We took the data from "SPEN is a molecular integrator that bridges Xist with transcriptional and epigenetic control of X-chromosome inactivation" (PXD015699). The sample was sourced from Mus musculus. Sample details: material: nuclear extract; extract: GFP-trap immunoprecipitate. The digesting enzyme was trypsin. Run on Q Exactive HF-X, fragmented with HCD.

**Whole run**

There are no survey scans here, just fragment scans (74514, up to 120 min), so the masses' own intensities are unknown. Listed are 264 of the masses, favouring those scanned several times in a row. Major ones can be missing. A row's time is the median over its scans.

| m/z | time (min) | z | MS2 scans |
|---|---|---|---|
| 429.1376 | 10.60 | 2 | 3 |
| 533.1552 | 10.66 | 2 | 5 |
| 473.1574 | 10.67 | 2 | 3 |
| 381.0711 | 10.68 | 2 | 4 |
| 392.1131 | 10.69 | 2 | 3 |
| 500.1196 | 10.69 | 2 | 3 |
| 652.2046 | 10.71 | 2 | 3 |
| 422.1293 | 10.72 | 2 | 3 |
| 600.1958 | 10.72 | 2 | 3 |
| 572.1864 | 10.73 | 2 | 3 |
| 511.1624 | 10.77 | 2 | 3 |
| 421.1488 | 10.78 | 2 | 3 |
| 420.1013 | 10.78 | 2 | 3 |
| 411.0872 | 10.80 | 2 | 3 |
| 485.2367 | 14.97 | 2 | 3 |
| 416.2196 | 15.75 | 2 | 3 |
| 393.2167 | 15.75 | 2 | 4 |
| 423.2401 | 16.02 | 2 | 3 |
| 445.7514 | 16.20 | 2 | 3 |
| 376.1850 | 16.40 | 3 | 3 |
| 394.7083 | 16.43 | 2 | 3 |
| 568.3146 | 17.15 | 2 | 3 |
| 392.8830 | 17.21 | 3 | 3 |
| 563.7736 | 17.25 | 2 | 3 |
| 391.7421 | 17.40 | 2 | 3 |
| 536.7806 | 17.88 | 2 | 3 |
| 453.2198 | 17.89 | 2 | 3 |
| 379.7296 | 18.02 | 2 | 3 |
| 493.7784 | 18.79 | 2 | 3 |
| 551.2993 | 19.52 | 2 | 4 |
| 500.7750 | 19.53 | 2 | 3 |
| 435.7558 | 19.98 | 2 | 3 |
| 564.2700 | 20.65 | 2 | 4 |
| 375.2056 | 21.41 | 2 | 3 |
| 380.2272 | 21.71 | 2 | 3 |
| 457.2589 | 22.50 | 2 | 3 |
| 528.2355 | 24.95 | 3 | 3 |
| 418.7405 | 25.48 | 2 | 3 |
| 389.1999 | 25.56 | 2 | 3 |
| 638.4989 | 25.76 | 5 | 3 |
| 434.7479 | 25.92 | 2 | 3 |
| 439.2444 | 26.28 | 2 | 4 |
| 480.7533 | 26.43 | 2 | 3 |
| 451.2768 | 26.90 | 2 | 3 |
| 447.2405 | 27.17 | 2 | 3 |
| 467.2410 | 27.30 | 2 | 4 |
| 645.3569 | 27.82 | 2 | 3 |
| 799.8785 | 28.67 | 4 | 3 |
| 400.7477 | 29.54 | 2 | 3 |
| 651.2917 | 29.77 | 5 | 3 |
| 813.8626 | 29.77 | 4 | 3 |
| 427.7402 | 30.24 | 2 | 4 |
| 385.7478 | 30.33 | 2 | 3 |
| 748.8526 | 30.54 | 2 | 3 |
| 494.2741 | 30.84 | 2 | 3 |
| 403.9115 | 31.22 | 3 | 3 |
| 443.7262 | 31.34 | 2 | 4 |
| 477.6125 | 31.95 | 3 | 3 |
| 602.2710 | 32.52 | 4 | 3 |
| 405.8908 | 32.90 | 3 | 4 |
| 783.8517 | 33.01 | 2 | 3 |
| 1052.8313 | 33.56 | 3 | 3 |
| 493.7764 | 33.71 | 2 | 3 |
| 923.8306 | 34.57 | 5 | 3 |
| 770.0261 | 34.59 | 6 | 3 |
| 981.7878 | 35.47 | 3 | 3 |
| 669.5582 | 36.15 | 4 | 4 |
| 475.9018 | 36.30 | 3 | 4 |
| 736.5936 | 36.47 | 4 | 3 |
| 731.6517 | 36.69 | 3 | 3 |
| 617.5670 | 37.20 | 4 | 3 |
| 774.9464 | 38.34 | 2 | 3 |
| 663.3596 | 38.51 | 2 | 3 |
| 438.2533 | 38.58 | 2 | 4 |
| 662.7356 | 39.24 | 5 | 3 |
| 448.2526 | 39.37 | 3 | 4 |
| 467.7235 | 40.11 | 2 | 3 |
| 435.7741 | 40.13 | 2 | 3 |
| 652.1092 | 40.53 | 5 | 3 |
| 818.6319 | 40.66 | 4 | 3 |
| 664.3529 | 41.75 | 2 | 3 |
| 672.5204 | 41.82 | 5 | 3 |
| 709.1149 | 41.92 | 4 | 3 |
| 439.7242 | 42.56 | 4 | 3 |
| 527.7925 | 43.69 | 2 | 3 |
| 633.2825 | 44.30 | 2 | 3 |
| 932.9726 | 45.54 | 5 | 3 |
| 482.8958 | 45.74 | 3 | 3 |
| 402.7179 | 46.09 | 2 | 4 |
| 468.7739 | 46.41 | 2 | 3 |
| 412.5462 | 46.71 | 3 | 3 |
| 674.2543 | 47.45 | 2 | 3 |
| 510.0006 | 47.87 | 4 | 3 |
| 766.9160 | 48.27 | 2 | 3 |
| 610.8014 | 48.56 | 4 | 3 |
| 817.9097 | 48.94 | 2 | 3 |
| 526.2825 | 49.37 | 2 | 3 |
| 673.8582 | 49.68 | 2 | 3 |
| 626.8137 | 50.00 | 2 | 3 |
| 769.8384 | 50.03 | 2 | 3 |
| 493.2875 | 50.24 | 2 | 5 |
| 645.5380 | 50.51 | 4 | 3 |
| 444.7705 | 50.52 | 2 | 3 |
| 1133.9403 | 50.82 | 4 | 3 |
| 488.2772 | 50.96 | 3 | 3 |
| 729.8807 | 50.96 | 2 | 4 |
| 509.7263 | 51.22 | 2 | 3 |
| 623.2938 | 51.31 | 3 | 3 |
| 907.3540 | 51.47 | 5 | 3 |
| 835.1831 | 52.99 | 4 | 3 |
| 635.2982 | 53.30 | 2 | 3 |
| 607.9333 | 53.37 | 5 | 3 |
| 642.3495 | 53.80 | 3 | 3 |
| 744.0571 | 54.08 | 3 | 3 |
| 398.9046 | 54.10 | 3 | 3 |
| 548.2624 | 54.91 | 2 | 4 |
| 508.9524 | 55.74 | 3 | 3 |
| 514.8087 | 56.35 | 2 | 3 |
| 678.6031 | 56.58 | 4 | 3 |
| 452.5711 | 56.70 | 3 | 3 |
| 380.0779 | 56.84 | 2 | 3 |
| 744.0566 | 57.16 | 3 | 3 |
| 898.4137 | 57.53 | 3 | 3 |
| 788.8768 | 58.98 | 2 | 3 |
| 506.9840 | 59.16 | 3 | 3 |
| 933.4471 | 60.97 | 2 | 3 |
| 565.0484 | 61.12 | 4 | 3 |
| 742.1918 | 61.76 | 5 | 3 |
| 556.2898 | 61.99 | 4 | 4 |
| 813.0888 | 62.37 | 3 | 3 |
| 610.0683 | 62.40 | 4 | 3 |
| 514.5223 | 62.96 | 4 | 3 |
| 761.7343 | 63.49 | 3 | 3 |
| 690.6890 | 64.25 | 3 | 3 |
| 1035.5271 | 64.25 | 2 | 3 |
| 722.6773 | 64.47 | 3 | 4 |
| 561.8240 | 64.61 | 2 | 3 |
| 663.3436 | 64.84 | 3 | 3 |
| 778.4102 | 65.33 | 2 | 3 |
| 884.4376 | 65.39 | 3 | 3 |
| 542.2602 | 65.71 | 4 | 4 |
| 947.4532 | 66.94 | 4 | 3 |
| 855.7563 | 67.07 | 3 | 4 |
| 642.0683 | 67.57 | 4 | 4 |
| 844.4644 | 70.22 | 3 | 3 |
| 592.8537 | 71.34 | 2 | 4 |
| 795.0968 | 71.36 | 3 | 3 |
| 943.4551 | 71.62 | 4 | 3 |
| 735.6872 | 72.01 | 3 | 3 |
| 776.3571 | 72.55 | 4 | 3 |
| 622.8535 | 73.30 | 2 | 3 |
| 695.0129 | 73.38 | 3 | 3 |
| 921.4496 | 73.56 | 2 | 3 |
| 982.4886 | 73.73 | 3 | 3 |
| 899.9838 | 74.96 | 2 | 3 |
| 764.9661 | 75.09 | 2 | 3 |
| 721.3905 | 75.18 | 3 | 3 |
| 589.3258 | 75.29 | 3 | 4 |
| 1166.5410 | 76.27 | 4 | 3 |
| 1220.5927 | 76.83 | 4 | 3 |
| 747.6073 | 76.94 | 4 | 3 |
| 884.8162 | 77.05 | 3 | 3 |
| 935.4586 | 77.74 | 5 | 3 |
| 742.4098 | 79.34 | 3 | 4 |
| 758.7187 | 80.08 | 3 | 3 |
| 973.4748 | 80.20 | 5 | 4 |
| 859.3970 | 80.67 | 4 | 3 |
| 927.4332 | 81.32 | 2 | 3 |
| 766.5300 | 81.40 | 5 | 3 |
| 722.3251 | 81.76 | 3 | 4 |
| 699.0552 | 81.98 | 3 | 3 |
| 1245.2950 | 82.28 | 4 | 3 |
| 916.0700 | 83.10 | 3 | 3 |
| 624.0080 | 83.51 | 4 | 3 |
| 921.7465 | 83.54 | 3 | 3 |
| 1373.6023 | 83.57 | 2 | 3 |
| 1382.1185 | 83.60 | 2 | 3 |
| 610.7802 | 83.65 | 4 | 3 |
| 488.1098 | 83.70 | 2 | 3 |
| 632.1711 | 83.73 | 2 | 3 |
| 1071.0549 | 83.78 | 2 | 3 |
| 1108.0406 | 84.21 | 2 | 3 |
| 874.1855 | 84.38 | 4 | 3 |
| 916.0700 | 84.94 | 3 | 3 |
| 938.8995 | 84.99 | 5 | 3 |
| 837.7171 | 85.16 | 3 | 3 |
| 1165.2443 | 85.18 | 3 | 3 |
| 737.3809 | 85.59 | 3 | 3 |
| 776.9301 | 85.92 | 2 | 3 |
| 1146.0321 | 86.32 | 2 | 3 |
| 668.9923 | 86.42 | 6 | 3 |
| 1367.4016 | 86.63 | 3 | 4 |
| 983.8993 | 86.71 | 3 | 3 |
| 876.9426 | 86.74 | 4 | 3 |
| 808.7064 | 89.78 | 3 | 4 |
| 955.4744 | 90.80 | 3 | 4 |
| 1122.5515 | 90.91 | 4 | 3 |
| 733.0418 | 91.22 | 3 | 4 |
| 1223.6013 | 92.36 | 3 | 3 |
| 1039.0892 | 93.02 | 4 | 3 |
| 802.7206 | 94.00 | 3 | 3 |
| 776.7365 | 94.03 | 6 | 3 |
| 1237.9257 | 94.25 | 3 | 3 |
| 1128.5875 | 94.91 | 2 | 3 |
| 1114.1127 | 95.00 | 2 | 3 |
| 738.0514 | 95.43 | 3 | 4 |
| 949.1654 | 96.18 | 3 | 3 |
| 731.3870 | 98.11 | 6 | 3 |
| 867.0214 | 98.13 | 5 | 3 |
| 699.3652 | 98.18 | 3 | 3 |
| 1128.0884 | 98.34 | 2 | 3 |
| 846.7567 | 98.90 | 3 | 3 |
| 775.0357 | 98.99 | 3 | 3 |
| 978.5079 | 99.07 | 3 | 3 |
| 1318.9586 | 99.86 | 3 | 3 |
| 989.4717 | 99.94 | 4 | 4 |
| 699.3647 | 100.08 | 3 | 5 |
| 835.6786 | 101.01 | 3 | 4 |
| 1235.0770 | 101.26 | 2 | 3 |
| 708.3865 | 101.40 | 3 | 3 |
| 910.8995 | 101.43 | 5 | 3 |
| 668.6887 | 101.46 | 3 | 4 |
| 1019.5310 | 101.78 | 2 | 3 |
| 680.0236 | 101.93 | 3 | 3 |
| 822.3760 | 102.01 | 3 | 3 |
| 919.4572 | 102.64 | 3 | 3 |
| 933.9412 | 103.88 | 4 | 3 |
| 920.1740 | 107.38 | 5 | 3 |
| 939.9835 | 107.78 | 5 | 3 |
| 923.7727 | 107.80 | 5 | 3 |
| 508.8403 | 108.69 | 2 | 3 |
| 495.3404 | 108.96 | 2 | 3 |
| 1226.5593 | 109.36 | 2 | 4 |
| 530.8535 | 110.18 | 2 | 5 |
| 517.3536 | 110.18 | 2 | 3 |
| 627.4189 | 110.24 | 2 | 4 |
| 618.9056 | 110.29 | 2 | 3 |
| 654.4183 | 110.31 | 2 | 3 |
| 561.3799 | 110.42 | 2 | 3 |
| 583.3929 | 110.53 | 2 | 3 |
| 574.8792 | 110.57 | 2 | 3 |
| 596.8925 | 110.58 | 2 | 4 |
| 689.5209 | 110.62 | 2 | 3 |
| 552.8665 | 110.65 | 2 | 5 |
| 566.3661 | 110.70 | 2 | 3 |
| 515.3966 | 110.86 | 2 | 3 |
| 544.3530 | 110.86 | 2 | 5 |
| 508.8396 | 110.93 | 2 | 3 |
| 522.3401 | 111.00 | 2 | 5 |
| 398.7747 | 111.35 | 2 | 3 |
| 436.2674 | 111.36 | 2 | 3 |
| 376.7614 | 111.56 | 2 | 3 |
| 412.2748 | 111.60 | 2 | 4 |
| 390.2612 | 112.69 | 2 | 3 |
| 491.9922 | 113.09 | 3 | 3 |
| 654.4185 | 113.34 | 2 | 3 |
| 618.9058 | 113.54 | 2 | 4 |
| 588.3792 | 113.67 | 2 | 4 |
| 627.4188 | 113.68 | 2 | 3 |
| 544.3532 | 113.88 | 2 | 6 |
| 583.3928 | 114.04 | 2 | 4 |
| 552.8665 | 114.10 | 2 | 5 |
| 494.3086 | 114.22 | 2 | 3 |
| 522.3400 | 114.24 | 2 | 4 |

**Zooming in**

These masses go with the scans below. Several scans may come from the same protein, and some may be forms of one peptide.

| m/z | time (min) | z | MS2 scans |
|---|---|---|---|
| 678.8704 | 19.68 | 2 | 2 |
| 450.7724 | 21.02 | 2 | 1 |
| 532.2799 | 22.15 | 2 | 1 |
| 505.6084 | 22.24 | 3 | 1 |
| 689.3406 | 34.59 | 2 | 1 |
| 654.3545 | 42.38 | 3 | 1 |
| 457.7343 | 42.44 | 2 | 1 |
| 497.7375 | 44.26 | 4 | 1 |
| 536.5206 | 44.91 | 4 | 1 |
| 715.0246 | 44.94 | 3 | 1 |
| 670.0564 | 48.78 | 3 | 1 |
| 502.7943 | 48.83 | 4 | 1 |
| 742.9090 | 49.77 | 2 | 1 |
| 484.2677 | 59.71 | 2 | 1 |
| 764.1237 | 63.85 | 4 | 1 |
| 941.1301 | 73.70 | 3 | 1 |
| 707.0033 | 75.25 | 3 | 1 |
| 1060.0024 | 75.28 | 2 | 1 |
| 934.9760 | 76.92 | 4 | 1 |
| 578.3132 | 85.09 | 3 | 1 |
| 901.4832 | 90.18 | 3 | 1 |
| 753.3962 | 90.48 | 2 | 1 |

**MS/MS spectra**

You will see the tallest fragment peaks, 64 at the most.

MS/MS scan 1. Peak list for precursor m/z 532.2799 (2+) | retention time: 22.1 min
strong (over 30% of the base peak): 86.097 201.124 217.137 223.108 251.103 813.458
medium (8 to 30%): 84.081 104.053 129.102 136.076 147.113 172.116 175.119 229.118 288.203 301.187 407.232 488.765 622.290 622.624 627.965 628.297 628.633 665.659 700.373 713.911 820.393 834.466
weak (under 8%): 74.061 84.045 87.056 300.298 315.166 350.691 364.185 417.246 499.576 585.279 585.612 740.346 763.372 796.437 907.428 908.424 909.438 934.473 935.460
Peaks accounted for:
ion	m/z
y_1	147.113
y_3	301.187
y_6	700.373
y_6²⁺	350.691
y_7	813.458
y_7²⁺	407.232
y_8²⁺	488.765
b_2	251.103
b_3	364.185
b_6	763.372
b_7	820.393
y_1-H2O	129.102
y_7-NH3	796.437
a_2	223.108
imm. E-H2O	84.045
imm. K-NH3	84.081
imm. L/I	86.097
imm. N	87.056
imm. Y	136.076
Assignment: SYLNREGPK
Match confidence: high, 99%
Source protein: Replication factor C subunit 1 (Rfc1, P35601)

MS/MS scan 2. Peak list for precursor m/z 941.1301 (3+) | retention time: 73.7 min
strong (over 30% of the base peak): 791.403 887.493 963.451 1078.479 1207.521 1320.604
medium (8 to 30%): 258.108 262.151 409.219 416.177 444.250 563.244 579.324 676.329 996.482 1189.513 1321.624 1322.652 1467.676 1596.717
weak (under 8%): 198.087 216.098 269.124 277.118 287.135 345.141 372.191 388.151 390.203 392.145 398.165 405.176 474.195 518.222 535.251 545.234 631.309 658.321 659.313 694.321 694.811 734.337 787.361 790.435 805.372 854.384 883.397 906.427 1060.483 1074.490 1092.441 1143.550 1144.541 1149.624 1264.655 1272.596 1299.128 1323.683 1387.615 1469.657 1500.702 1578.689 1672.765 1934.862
Peaks accounted for:
ion	m/z
y_7	790.435
y_8	887.493
y_8²⁺	444.250
y_10	1149.624
y_11	1264.655
b_5²⁺	262.151
b_8	883.397
b_9	996.482
b_10	1143.550
b_11	1272.596
b_12	1387.615
b_12²⁺	694.321
b_13	1500.702
b_15	1672.765
b_17	1934.862
Assignment: KPPEADMNIFEDIGDYVPSTTKTPR
Match confidence: fairly high, 90%
Source protein: Protein Red (Ik, Q9Z1M8)
Apparently also in the isolation window: ASQEFLEDGDPDGLFSR (2+, m/z 941.93): b_3 287.135, y_3 409.219, b_4 416.177, b_5 563.244, y_5 579.324, b_6 676.329, y_7 791.403, b_7 805.372, y_8 906.427, y_9 963.451, y_10 1078.479, b_10 1092.441, y_11 1207.521, y_12 1320.604, y_13 1467.676, y_14 1596.717

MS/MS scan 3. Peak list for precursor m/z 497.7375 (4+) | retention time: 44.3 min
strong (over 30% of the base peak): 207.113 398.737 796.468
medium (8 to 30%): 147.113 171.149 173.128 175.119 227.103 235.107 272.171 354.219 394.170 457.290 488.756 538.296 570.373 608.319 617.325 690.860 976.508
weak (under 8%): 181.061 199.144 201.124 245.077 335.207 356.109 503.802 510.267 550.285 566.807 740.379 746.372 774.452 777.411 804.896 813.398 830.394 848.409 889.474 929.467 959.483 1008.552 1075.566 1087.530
Peaks accounted for:
ion	m/z
y_1	147.113
y_6	774.452
y_7	889.474
y_8	976.508
y_8²⁺	488.756
y_9	1075.566
y_9²⁺	538.296
y_11²⁺	617.325
y_12²⁺	690.860
b_2	235.107
y_8-NH3	959.483
y_11-H2O²⁺	608.319
y_13-H2O²⁺	746.372
a_2	207.113
Assignment: SFEDEFGTVSDKERVDK
Match confidence: high, 99%
Source protein: Crooked neck-like protein 1 (Crnkl1, P63154)

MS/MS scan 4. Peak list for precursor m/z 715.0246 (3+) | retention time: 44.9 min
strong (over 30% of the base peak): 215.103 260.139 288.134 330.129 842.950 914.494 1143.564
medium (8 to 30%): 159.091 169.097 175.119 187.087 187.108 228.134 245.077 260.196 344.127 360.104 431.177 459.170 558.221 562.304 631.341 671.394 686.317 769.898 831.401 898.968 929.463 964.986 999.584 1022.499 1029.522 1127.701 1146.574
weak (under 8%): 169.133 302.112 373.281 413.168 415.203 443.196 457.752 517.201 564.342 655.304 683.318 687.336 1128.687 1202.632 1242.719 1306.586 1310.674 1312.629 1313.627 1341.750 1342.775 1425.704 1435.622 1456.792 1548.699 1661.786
Peaks accounted for:
ion	m/z
y_2	260.196
y_3	373.281
y_10	999.584
y_11²⁺	564.342
y_13²⁺	671.394
y_14	1456.792
y_16²⁺	842.950
y_18²⁺	964.986
y_19²⁺	1022.499
b_2	215.103
b_3	330.129
b_4	459.170
a_2	187.108
a_4	431.177
internal PMD	344.127
internal DDE	360.104
internal PMDV	443.196
internal PMDVD	558.221
internal PMDVDK	686.317
Assignment: VDDEPMDVDKGPGSAKELIK
Match confidence: high, 99%
Source protein: Protein Red (Ik, Q9Z1M8)

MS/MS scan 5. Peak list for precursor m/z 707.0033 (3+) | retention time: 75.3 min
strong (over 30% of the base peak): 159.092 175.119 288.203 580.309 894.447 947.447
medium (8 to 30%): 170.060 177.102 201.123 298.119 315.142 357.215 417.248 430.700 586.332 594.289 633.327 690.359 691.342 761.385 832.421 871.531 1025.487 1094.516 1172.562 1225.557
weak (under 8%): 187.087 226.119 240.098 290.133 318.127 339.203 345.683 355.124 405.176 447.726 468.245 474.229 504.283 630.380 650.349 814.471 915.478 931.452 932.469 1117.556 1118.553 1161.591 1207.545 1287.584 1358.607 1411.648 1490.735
Peaks accounted for:
ion	m/z
y_1	175.119
y_2	288.203
y_3	417.248
y_4	580.309
y_6	894.447
y_6²⁺	447.726
y_7	1025.487
y_8	1172.562
y_9	1287.584
b_3	357.215
b_4	504.283
b_5	633.327
b_6	761.385
b_7	832.421
b_8	947.447
b_8²⁺	474.229
b_9	1094.516
b_10	1225.557
b_11	1411.648
y_5-H2O	690.359
y_5-NH3	691.342
y_5-H2O²⁺	345.683
b_3-H2O	339.203
b_10-H2O	1207.545
internal MW-CO	290.133
internal MW	318.127
internal FEQ	405.176
imm. W	159.092
Assignment: KVEFEQADFMWQYELR
Match confidence: high, 99%
Source protein: Transcription initiation factor TFIID subunit 2 (Taf2, Q8C176)

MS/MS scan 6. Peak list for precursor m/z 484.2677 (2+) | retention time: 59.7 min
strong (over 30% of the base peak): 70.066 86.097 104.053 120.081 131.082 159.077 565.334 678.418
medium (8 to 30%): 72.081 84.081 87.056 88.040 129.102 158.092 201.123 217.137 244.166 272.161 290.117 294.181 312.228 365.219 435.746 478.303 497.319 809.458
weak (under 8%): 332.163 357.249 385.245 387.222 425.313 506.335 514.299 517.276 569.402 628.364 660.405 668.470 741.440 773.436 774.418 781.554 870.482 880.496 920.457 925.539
Peaks accounted for:
ion	m/z
y_2	294.181
y_3	365.219
y_4	478.303
y_5	565.334
y_6	678.418
y_7	809.458
y_8	880.496
b_2	159.077
b_3	290.117
y_1-H2O	129.102
y_6-H2O	660.405
a_2	131.082
internal LS	201.123
internal SIA	272.161
internal MLS	332.163
internal LSIA	385.245
imm. K-NH3	84.081
imm. L/I	86.097
imm. M	104.053
imm. F	120.081
Assignment: SAMLSIAFK
Match confidence: high, 99%
Source protein: Replication factor C subunit 1 (Rfc1, P35601)

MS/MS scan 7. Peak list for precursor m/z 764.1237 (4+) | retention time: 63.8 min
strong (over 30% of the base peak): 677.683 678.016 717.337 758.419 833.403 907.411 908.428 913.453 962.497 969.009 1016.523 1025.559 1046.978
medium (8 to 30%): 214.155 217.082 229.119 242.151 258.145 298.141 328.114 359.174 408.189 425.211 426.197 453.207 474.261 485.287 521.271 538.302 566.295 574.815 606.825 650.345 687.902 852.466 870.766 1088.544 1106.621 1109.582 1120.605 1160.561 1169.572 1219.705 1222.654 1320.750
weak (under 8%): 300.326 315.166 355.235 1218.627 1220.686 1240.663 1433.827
Peaks accounted for:
ion	m/z
y_6	717.337
y_6²⁺	359.174
y_14²⁺	907.411
y_20³⁺	870.766
b_2	217.082
b_10	1240.663
b_14²⁺	913.453
y_2-H2O	258.145
b_3-H2O	298.141
b_4-H2O	426.197
b_9-H2O	1109.582
b_10-H2O	1222.654
b_18-NH3²⁺	1160.561
internal SVQ	315.166
internal QIL	355.235
Assignment: ESVQILRDWLYEHRYNAYPSEQEK
Match confidence: low, 60%
Source protein: Homeobox protein TGIF1 (Tgif1, P70284), if the peptide is right

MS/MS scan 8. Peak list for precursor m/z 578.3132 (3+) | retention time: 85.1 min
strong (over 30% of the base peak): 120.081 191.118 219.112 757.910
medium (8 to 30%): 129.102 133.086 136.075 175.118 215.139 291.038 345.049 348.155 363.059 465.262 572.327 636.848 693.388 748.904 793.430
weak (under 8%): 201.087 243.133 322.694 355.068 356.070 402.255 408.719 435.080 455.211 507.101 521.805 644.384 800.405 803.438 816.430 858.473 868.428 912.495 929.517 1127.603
Peaks accounted for:
ion	m/z
y_1	175.118
y_3	402.255
y_5	644.384
y_5²⁺	322.694
y_7	816.430
y_7²⁺	408.719
y_8	929.517
y_8²⁺	465.262
y_9²⁺	521.805
y_10²⁺	572.327
y_11²⁺	636.848
y_12²⁺	693.388
y_13²⁺	757.910
y_14²⁺	793.430
b_2	219.112
b_3	348.155
y_8-NH3	912.495
y_13-H2O²⁺	748.904
a_2	191.118
internal AE	201.087
internal TI	215.139
internal EL	243.133
imm. F	120.081
Assignment: FAELETILGDIERAR
Match confidence: high, 99%
Source protein: Crooked neck-like protein 1 (Crnkl1, P63154)

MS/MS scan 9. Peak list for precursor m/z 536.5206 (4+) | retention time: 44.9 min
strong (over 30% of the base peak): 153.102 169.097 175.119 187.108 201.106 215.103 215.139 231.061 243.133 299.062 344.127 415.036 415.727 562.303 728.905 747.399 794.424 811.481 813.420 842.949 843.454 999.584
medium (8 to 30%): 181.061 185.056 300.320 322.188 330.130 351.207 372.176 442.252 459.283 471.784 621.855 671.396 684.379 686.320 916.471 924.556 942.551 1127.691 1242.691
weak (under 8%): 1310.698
Same neutral mass as scan 4, at another charge and at about the same time. Shared peaks include that scan's b_2, b_3, y_10, y_13²⁺ and y_16²⁺.
Peaks accounted for:
ion	m/z
y_9²⁺	471.784
y_10	999.584
y_12²⁺	621.855
y_13²⁺	671.396
y_14²⁺	728.905
y_15²⁺	794.424
y_16²⁺	842.949
y_16³⁺	562.303
b_2	215.103
b_3	330.130
y_9-H2O	924.556
a_2	187.108
internal PMD	344.127
internal PMDVDK	686.320
y_16²⁺ M+1	843.454
Assignment: VDDEPMDVDKGPGSAKELIK
Match confidence: high, 99%
Source protein: Protein Red (Ik, Q9Z1M8)

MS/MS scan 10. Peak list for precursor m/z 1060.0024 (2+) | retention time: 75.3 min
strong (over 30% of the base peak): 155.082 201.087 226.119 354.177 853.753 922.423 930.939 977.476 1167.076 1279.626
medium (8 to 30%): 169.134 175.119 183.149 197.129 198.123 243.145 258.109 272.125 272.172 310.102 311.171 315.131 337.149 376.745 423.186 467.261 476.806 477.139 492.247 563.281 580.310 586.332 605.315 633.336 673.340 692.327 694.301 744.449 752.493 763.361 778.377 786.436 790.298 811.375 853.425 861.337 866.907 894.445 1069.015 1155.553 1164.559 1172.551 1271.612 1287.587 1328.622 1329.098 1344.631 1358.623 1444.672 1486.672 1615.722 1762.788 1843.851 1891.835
Same neutral mass as scan 5, in a different charge state and at about the same time. Shared peaks include that scan's y_1, y_4, y_6, y_8 and y_9.
Peaks accounted for:
ion	m/z
y_1	175.119
y_4	580.310
y_6	894.445
y_8	1172.551
y_9	1287.587
y_10	1358.623
y_11	1486.672
y_12	1615.722
y_13	1762.788
y_14	1891.835
y_4-NH3	563.281
Assignment: KVEFEQADFMWQYELR
Match confidence: fairly high, 90%
Source protein: Transcription initiation factor TFIID subunit 2 (Taf2, Q8C176)

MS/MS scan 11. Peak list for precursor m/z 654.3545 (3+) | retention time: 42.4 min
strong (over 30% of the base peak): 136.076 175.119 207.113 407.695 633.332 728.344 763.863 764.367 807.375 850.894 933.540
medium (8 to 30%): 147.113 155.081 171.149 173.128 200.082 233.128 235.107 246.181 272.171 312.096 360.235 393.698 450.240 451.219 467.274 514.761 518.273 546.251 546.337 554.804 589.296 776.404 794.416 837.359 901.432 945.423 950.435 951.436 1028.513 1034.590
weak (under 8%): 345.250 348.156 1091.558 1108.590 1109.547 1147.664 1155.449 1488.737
Peaks accounted for:
ion	m/z
y_1	147.113
y_2	246.181
y_3	345.250
y_3²⁺	173.128
y_8	933.540
y_8²⁺	467.274
y_9	1034.590
y_10	1147.664
b_2	235.107
b_7²⁺	407.695
b_9	1028.513
b_9²⁺	514.761
b_13	1488.737
a_2	207.113
internal PYS	348.156
internal PYSLQ	589.296
imm. Y	136.076
Assignment: AYNKEAHLTPYSLQVVK
Match confidence: high, 99%
Source protein: Replication factor C subunit 1 (Rfc1, P35601)

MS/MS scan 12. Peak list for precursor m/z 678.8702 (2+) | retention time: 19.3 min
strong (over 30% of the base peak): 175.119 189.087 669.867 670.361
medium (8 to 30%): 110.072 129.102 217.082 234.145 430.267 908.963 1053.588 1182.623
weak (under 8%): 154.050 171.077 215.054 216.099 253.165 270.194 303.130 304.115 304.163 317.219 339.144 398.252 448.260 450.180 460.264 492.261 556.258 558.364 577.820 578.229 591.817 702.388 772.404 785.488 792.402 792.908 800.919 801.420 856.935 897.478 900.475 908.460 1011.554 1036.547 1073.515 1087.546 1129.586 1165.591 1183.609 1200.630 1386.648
Peaks accounted for:
ion	m/z
y_1	175.119
y_2	304.163
y_3	460.264
y_5	702.388
y_8	1087.546
b_2	270.194
b_3	398.252
b_7	897.478
b_8	1053.588
b_9	1182.623
b_9²⁺	591.817
b_2-NH3	253.165
b_8-NH3	1036.547
b_9-NH3	1165.591
precursor-H2O²⁺	669.867
precursor-NH3²⁺	670.361
Assignment: LRQQEIERER
Match confidence: high, 99%
Source protein: Protein Red (Ik, Q9Z1M8)
Apparently also in the isolation window: SESQGNATKNDDLNKPVSK (3+, m/z 678.00): b_2 217.082, y_2 234.145, b_3 304.115, y_4 430.267, y_5 558.364, y_7 785.488, y_10 1129.586

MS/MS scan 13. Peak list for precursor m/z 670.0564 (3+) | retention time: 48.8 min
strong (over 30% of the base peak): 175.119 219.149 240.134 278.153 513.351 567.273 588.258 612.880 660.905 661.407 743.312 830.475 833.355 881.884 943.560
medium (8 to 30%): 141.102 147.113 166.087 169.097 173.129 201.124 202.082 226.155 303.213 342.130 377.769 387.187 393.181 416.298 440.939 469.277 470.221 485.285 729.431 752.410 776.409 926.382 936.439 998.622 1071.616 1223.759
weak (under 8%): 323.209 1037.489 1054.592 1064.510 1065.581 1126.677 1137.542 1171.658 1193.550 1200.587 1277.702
Peaks accounted for:
ion	m/z
y_1	175.119
y_6	729.431
y_7	830.475
y_8	943.560
y_9	1071.616
b_9²⁺	469.277
y_9-NH3	1054.592
Assignment: VKNKAPAEVQITAEQLLR
Match confidence: fairly high, 90%
Source protein: Crooked neck-like protein 1 (Crnkl1, P63154)

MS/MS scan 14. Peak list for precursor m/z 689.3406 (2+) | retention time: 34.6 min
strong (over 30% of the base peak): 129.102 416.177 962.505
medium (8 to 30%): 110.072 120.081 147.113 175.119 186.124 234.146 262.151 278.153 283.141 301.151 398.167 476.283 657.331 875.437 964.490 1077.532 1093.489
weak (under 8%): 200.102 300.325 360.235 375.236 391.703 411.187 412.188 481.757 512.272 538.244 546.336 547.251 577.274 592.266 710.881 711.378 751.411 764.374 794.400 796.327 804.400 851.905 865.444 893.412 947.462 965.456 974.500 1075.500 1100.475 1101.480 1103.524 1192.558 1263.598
Peaks accounted for:
ion	m/z
y_1	175.119
y_2	262.151
y_3	375.236
y_4	476.283
y_6	751.411
y_8	962.505
y_8²⁺	481.757
y_9	1077.532
b_3	301.151
b_4	416.177
b_3-H2O	283.141
b_4-H2O	398.167
internal GK	186.124
imm. F	120.081
Assignment: DGKDPNQFTISR
Match confidence: high, 99%
Source protein: Homeobox protein TGIF1 (Tgif1, P70284) (or a close relative)

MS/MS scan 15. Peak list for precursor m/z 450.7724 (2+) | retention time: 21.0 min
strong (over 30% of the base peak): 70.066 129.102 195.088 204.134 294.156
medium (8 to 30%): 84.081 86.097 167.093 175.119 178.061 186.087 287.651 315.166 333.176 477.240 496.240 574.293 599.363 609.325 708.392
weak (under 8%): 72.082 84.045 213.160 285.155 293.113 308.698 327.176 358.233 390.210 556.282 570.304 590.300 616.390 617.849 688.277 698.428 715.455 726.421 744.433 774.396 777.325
Peaks accounted for:
ion	m/z
y_1	175.119
y_5	616.390
y_5²⁺	308.698
y_6	715.455
y_6²⁺	358.233
b_2	186.087
b_3	285.155
b_7	726.421
y_5-NH3	599.363
y_6-NH3	698.428
imm. V	72.082
imm. L/I	86.097
Assignment: ANVTAIRR
Match confidence: fairly high, 85%
Source protein: T-complex protein 1 subunit gamma (Cct3, P80318)
Apparently also in the isolation window: GHVIYEGK (2+, m/z 451.74): b_2 195.088, y_2 204.134, b_3 294.156, y_3 333.176, y_4 496.240, b_5 570.304, y_5 609.325, y_6 708.392

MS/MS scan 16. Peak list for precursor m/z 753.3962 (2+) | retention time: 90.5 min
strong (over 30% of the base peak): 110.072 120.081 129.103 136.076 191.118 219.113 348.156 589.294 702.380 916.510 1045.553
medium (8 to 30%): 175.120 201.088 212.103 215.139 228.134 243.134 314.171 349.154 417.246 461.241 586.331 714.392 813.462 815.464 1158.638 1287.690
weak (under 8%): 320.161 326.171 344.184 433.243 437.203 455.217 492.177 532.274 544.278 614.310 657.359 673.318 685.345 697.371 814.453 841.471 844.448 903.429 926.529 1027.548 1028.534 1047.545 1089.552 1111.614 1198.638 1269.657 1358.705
Against scan 8, the neutral mass is about 227.14 Da lighter. The peaks in common include scan 8's b_2, b_3 and y_1. Shifted by that mass: scan 8's y_5 to 417.246 (y_3 here), y_7 to 589.294 (y_5 here), y_8 to 702.380 (y_6 here).
Peaks accounted for:
ion	m/z
y_1	175.120
y_3	417.246
y_4	532.274
y_5	589.294
y_6	702.380
y_7	815.464
y_8	916.510
y_9	1045.553
y_10	1158.638
y_11	1287.690
b_2	219.113
b_3	348.156
b_4	461.241
b_10	1089.552
y_9-H2O	1027.548
y_9-NH3	1028.534
b_6-H2O	673.318
a_2	191.118
a_3	320.161
a_4	433.243
internal AE	201.088
internal TI	215.139
internal EL	243.134
internal AEL	314.171
internal LET-H2O	326.171
internal LET	344.184
imm. F	120.081
Assignment: FAELETILGDIER
Match confidence: high, 99%
Source protein: Crooked neck-like protein 1 (Crnkl1, P63154)

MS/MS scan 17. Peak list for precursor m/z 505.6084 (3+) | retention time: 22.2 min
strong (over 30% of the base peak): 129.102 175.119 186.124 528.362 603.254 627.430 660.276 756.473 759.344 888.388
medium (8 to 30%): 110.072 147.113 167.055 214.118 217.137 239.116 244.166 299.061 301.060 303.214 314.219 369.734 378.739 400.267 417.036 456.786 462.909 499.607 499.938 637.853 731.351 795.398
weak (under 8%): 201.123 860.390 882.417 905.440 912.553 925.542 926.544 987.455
Peaks accounted for:
ion	m/z
y_1	147.113
y_2	244.166
y_3	400.267
y_4	528.362
y_5	627.430
y_5²⁺	314.219
y_6	756.473
y_6²⁺	378.739
y_8²⁺	456.786
b_5	603.254
b_6	660.276
b_7	759.344
b_8	888.388
b_9	987.455
y_1-H2O	129.102
y_6-H2O²⁺	369.734
a_7	731.351
a_8	860.390
precursor-H2O³⁺	499.607
precursor-NH3³⁺	499.938
Assignment: RMEADGVEVKRPK
Match confidence: high, 99%
Source protein: Protein Red (Ik, Q9Z1M8)

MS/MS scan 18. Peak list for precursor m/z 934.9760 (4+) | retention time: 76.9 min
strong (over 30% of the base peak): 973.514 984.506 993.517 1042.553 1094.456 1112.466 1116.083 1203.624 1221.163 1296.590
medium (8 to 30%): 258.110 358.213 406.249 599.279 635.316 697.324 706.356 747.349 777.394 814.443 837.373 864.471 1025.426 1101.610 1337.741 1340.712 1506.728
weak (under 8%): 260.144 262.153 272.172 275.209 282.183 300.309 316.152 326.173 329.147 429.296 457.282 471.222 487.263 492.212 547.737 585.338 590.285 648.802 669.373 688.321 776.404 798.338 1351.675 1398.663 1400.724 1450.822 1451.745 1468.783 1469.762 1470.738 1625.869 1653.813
Peaks accounted for:
ion	m/z
y_2	275.209
y_3	406.249
y_6	635.316
y_7	706.356
y_8	777.394
y_10	973.514
y_10²⁺	487.263
y_11	1101.610
y_13	1337.741
y_13²⁺	669.373
y_14	1450.822
y_16²⁺	864.471
y_19²⁺	1042.553
y_20²⁺	1116.083
y_22²⁺	1221.163
y_22³⁺	814.443
b_3	316.152
b_6	747.349
b_8	1025.426
b_9	1112.466
b_11	1296.590
b_11²⁺	648.802
b_12²⁺	697.324
b_13	1506.728
b_14	1653.813
y_18-NH3²⁺	984.506
b_9-H2O	1094.456
b_9-H2O²⁺	547.737
b_12-H2O²⁺	688.321
internal QE	258.110
internal MK	260.144
internal IAP	282.183
internal PLF	358.213
internal PLFV	457.282
internal VQEN	471.222
internal PLFVQ	585.338
Assignment: SDLFFHDYSIAPLFVQENYLHVKPVAAGGDMKK
Match confidence: high, 99%
Source protein: Replication factor C subunit 1 (Rfc1, P35601)

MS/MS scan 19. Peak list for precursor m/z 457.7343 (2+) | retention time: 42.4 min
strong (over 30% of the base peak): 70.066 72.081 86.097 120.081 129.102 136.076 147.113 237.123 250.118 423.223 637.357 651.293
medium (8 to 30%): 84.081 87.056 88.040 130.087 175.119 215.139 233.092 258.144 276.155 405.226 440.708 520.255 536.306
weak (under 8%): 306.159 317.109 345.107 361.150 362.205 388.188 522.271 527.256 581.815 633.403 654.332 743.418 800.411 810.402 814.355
Peaks accounted for:
ion	m/z
y_1	147.113
y_2	276.155
y_3	423.223
y_4	536.306
y_5	637.357
y_6	800.411
y_1-H2O	129.102
y_1-NH3	130.087
y_2-H2O	258.144
b_3-H2O	361.150
a_1	87.056
a_2	250.118
internal TI	215.139
internal TIF	362.205
imm. K-NH3	84.081
imm. L/I	86.097
imm. F	120.081
imm. Y	136.076
Assignment: NYTIFEK
Match confidence: high, 99%
Source protein: Crooked neck-like protein 1 (Crnkl1, P63154)
Apparently also in the isolation window: TYMDVMR (2+, m/z 458.21): y_1 175.119, y_2 306.159, y_3 405.226, y_4 520.255, y_5 651.293, y_6 814.355

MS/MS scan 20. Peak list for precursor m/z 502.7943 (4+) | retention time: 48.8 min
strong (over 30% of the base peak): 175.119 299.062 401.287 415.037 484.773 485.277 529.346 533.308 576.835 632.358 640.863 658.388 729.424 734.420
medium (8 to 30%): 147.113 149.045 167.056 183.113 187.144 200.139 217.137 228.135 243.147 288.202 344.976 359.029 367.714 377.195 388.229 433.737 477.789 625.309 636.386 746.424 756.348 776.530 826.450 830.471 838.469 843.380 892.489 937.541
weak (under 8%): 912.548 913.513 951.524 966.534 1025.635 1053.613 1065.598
The same neutral mass as scan 13, in a different charge state and at about the same time. Recurring here: that scan's y_1, y_6 and y_7.
Peaks accounted for:
ion	m/z
y_1	175.119
y_2	288.202
y_3	401.287
y_4	529.346
y_5	658.388
y_6	729.424
y_7	830.471
y_13²⁺	734.420
b_8	838.469
b_9	937.541
b_10	1065.598
b_10²⁺	533.308
y_9-H2O	1053.613
y_10-H2O²⁺	576.835
Assignment: VKNKAPAEVQITAEQLLR
Match confidence: high, 99%
Source protein: Crooked neck-like protein 1 (Crnkl1, P63154)

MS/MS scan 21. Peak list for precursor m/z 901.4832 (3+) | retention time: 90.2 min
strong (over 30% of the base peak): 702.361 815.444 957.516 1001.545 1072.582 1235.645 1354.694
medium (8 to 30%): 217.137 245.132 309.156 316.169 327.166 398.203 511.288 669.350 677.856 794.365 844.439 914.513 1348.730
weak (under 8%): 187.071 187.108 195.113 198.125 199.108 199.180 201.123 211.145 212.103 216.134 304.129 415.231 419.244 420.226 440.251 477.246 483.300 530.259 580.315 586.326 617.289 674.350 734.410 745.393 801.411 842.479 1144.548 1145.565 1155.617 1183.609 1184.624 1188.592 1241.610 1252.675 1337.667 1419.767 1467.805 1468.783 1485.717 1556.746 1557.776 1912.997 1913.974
Peaks accounted for:
ion	m/z
y_3	419.244
y_6	702.361
y_7	815.444
y_8	914.513
y_9	1001.545
y_10	1072.582
y_11	1235.645
y_12	1348.730
y_13	1419.767
b_2	216.134
b_7	844.439
b_8	957.516
b_10	1155.617
b_12²⁺	677.856
b_13	1467.805
b_2-H2O	198.125
b_2-NH3	199.108
b_3-NH3	327.166
b_12-NH3²⁺	669.350
internal GE	187.071
internal SV	187.108
internal SL	201.123
internal LP	211.145
internal PTQA	398.203
internal LPTQ	440.251
internal PTQAI	511.288
internal PTQAIY	674.350
Assignment: SKQNWSLLPTQAIYASVLPGELMR
Match confidence: high, 99%
Source protein: Replication factor C subunit 1 (Rfc1, P35601)
Apparently also in the isolation window: MLAMPLDLDALSPEER (2+, m/z 900.95): b_2 245.132, b_3 316.169, y_4 530.259, y_5 617.289, y_7 801.411, y_10 1144.548, y_12 1354.694, y_13 1485.717

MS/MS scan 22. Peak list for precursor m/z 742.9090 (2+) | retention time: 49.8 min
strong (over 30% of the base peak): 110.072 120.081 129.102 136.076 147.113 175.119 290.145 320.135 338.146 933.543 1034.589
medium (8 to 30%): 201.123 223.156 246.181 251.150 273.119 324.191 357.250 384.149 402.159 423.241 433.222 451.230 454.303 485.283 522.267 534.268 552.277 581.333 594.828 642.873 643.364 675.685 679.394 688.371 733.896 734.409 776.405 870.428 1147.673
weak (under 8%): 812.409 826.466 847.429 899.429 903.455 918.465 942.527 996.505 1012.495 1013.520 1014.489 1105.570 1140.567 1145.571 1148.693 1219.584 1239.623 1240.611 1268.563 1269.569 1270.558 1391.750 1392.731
Relative to scan 11, this peptide measures about 476.24 Da lighter. Shared peaks include that scan's y_1, y_2, y_8, y_9 and y_10. Moved by the same mass: that scan's b_9 to 552.277 (b_5 here).
Peaks accounted for:
ion	m/z
y_1	147.113
y_2	246.181
y_8	933.543
y_9	1034.589
y_10	1147.673
y_11²⁺	642.873
b_3	338.146
b_4	451.230
b_5	552.277
b_8	899.429
b_10	1140.567
b_11	1239.623
y_1-H2O	129.102
b_3-H2O	320.135
b_4-H2O	433.222
b_5-H2O	534.268
precursor-H2O²⁺	733.896
internal SL	201.123
internal HL-CO	223.156
internal HL	251.150
internal PYSLQV	688.371
imm. H	110.072
imm. Y	136.076
Assignment: EAHLTPYSLQVVK
Match confidence: high, 99%
Source protein: Replication factor C subunit 1 (Rfc1, P35601)

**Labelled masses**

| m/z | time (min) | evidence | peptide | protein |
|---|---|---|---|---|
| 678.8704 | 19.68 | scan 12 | LRQQEIERER | Ik |
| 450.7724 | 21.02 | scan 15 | ANVTAIRR | Cct3 |
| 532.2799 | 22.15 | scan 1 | SYLNREGPK | Rfc1 |
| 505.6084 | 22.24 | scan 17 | RMEADGVEVKRPK | Ik |
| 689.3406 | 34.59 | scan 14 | DGKDPNQFTISR | Tgif1 (or a close relative) |
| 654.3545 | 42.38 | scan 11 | AYNKEAHLTPYSLQVVK | Rfc1 |
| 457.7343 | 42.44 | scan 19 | NYTIFEK | Crnkl1 |
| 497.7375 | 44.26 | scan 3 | SFEDEFGTVSDKERVDK | Crnkl1 |
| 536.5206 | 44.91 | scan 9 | VDDEPMDVDKGPGSAKELIK | Ik |
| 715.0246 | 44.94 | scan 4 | VDDEPMDVDKGPGSAKELIK | Ik |
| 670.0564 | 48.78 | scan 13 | VKNKAPAEVQITAEQLLR | Crnkl1 |
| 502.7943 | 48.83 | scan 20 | VKNKAPAEVQITAEQLLR | Crnkl1 |
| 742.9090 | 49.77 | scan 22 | EAHLTPYSLQVVK | Rfc1 |
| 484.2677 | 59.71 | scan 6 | SAMLSIAFK | Rfc1 |
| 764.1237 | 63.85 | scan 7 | ESVQILRDWLYEHRYNAYPSEQEK (uncertain) | Tgif1, if the peptide is right |
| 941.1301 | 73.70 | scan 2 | KPPEADMNIFEDIGDYVPSTTKTPR | Ik |
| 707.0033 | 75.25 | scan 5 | KVEFEQADFMWQYELR | Taf2 |
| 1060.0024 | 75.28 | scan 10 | KVEFEQADFMWQYELR | Taf2 |
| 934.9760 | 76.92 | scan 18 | SDLFFHDYSIAPLFVQENYLHVKPVAAGGDMKK | Rfc1 |
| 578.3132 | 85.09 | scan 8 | FAELETILGDIERAR | Crnkl1 |
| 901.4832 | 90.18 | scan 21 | SKQNWSLLPTQAIYASVLPGELMR | Rfc1 |
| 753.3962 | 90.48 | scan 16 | FAELETILGDIER | Crnkl1 |

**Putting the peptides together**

- Scans 1, 6, 11, 18, 21 and 22: 6 peptides of Replication factor C subunit 1 (Rfc1, P35601). These scans cover residues 381-389, 766-774, 855-887, 911-934 and 1049-1065 of its 1131 residues.
- Scans 2, 4, 9, 12 and 17: 4 peptides of Protein Red (Ik, Q9Z1M8). These scans cover residues 84-93, 310-334, 389-408 and 544-556 of its 557 residues.
- Scans 3, 8, 13, 16, 19 and 20: 5 peptides of Crooked neck-like protein 1 (Crnkl1, P63154). These scans cover residues 18-35, 293-299, 485-499 and 599-615 of its 690 residues.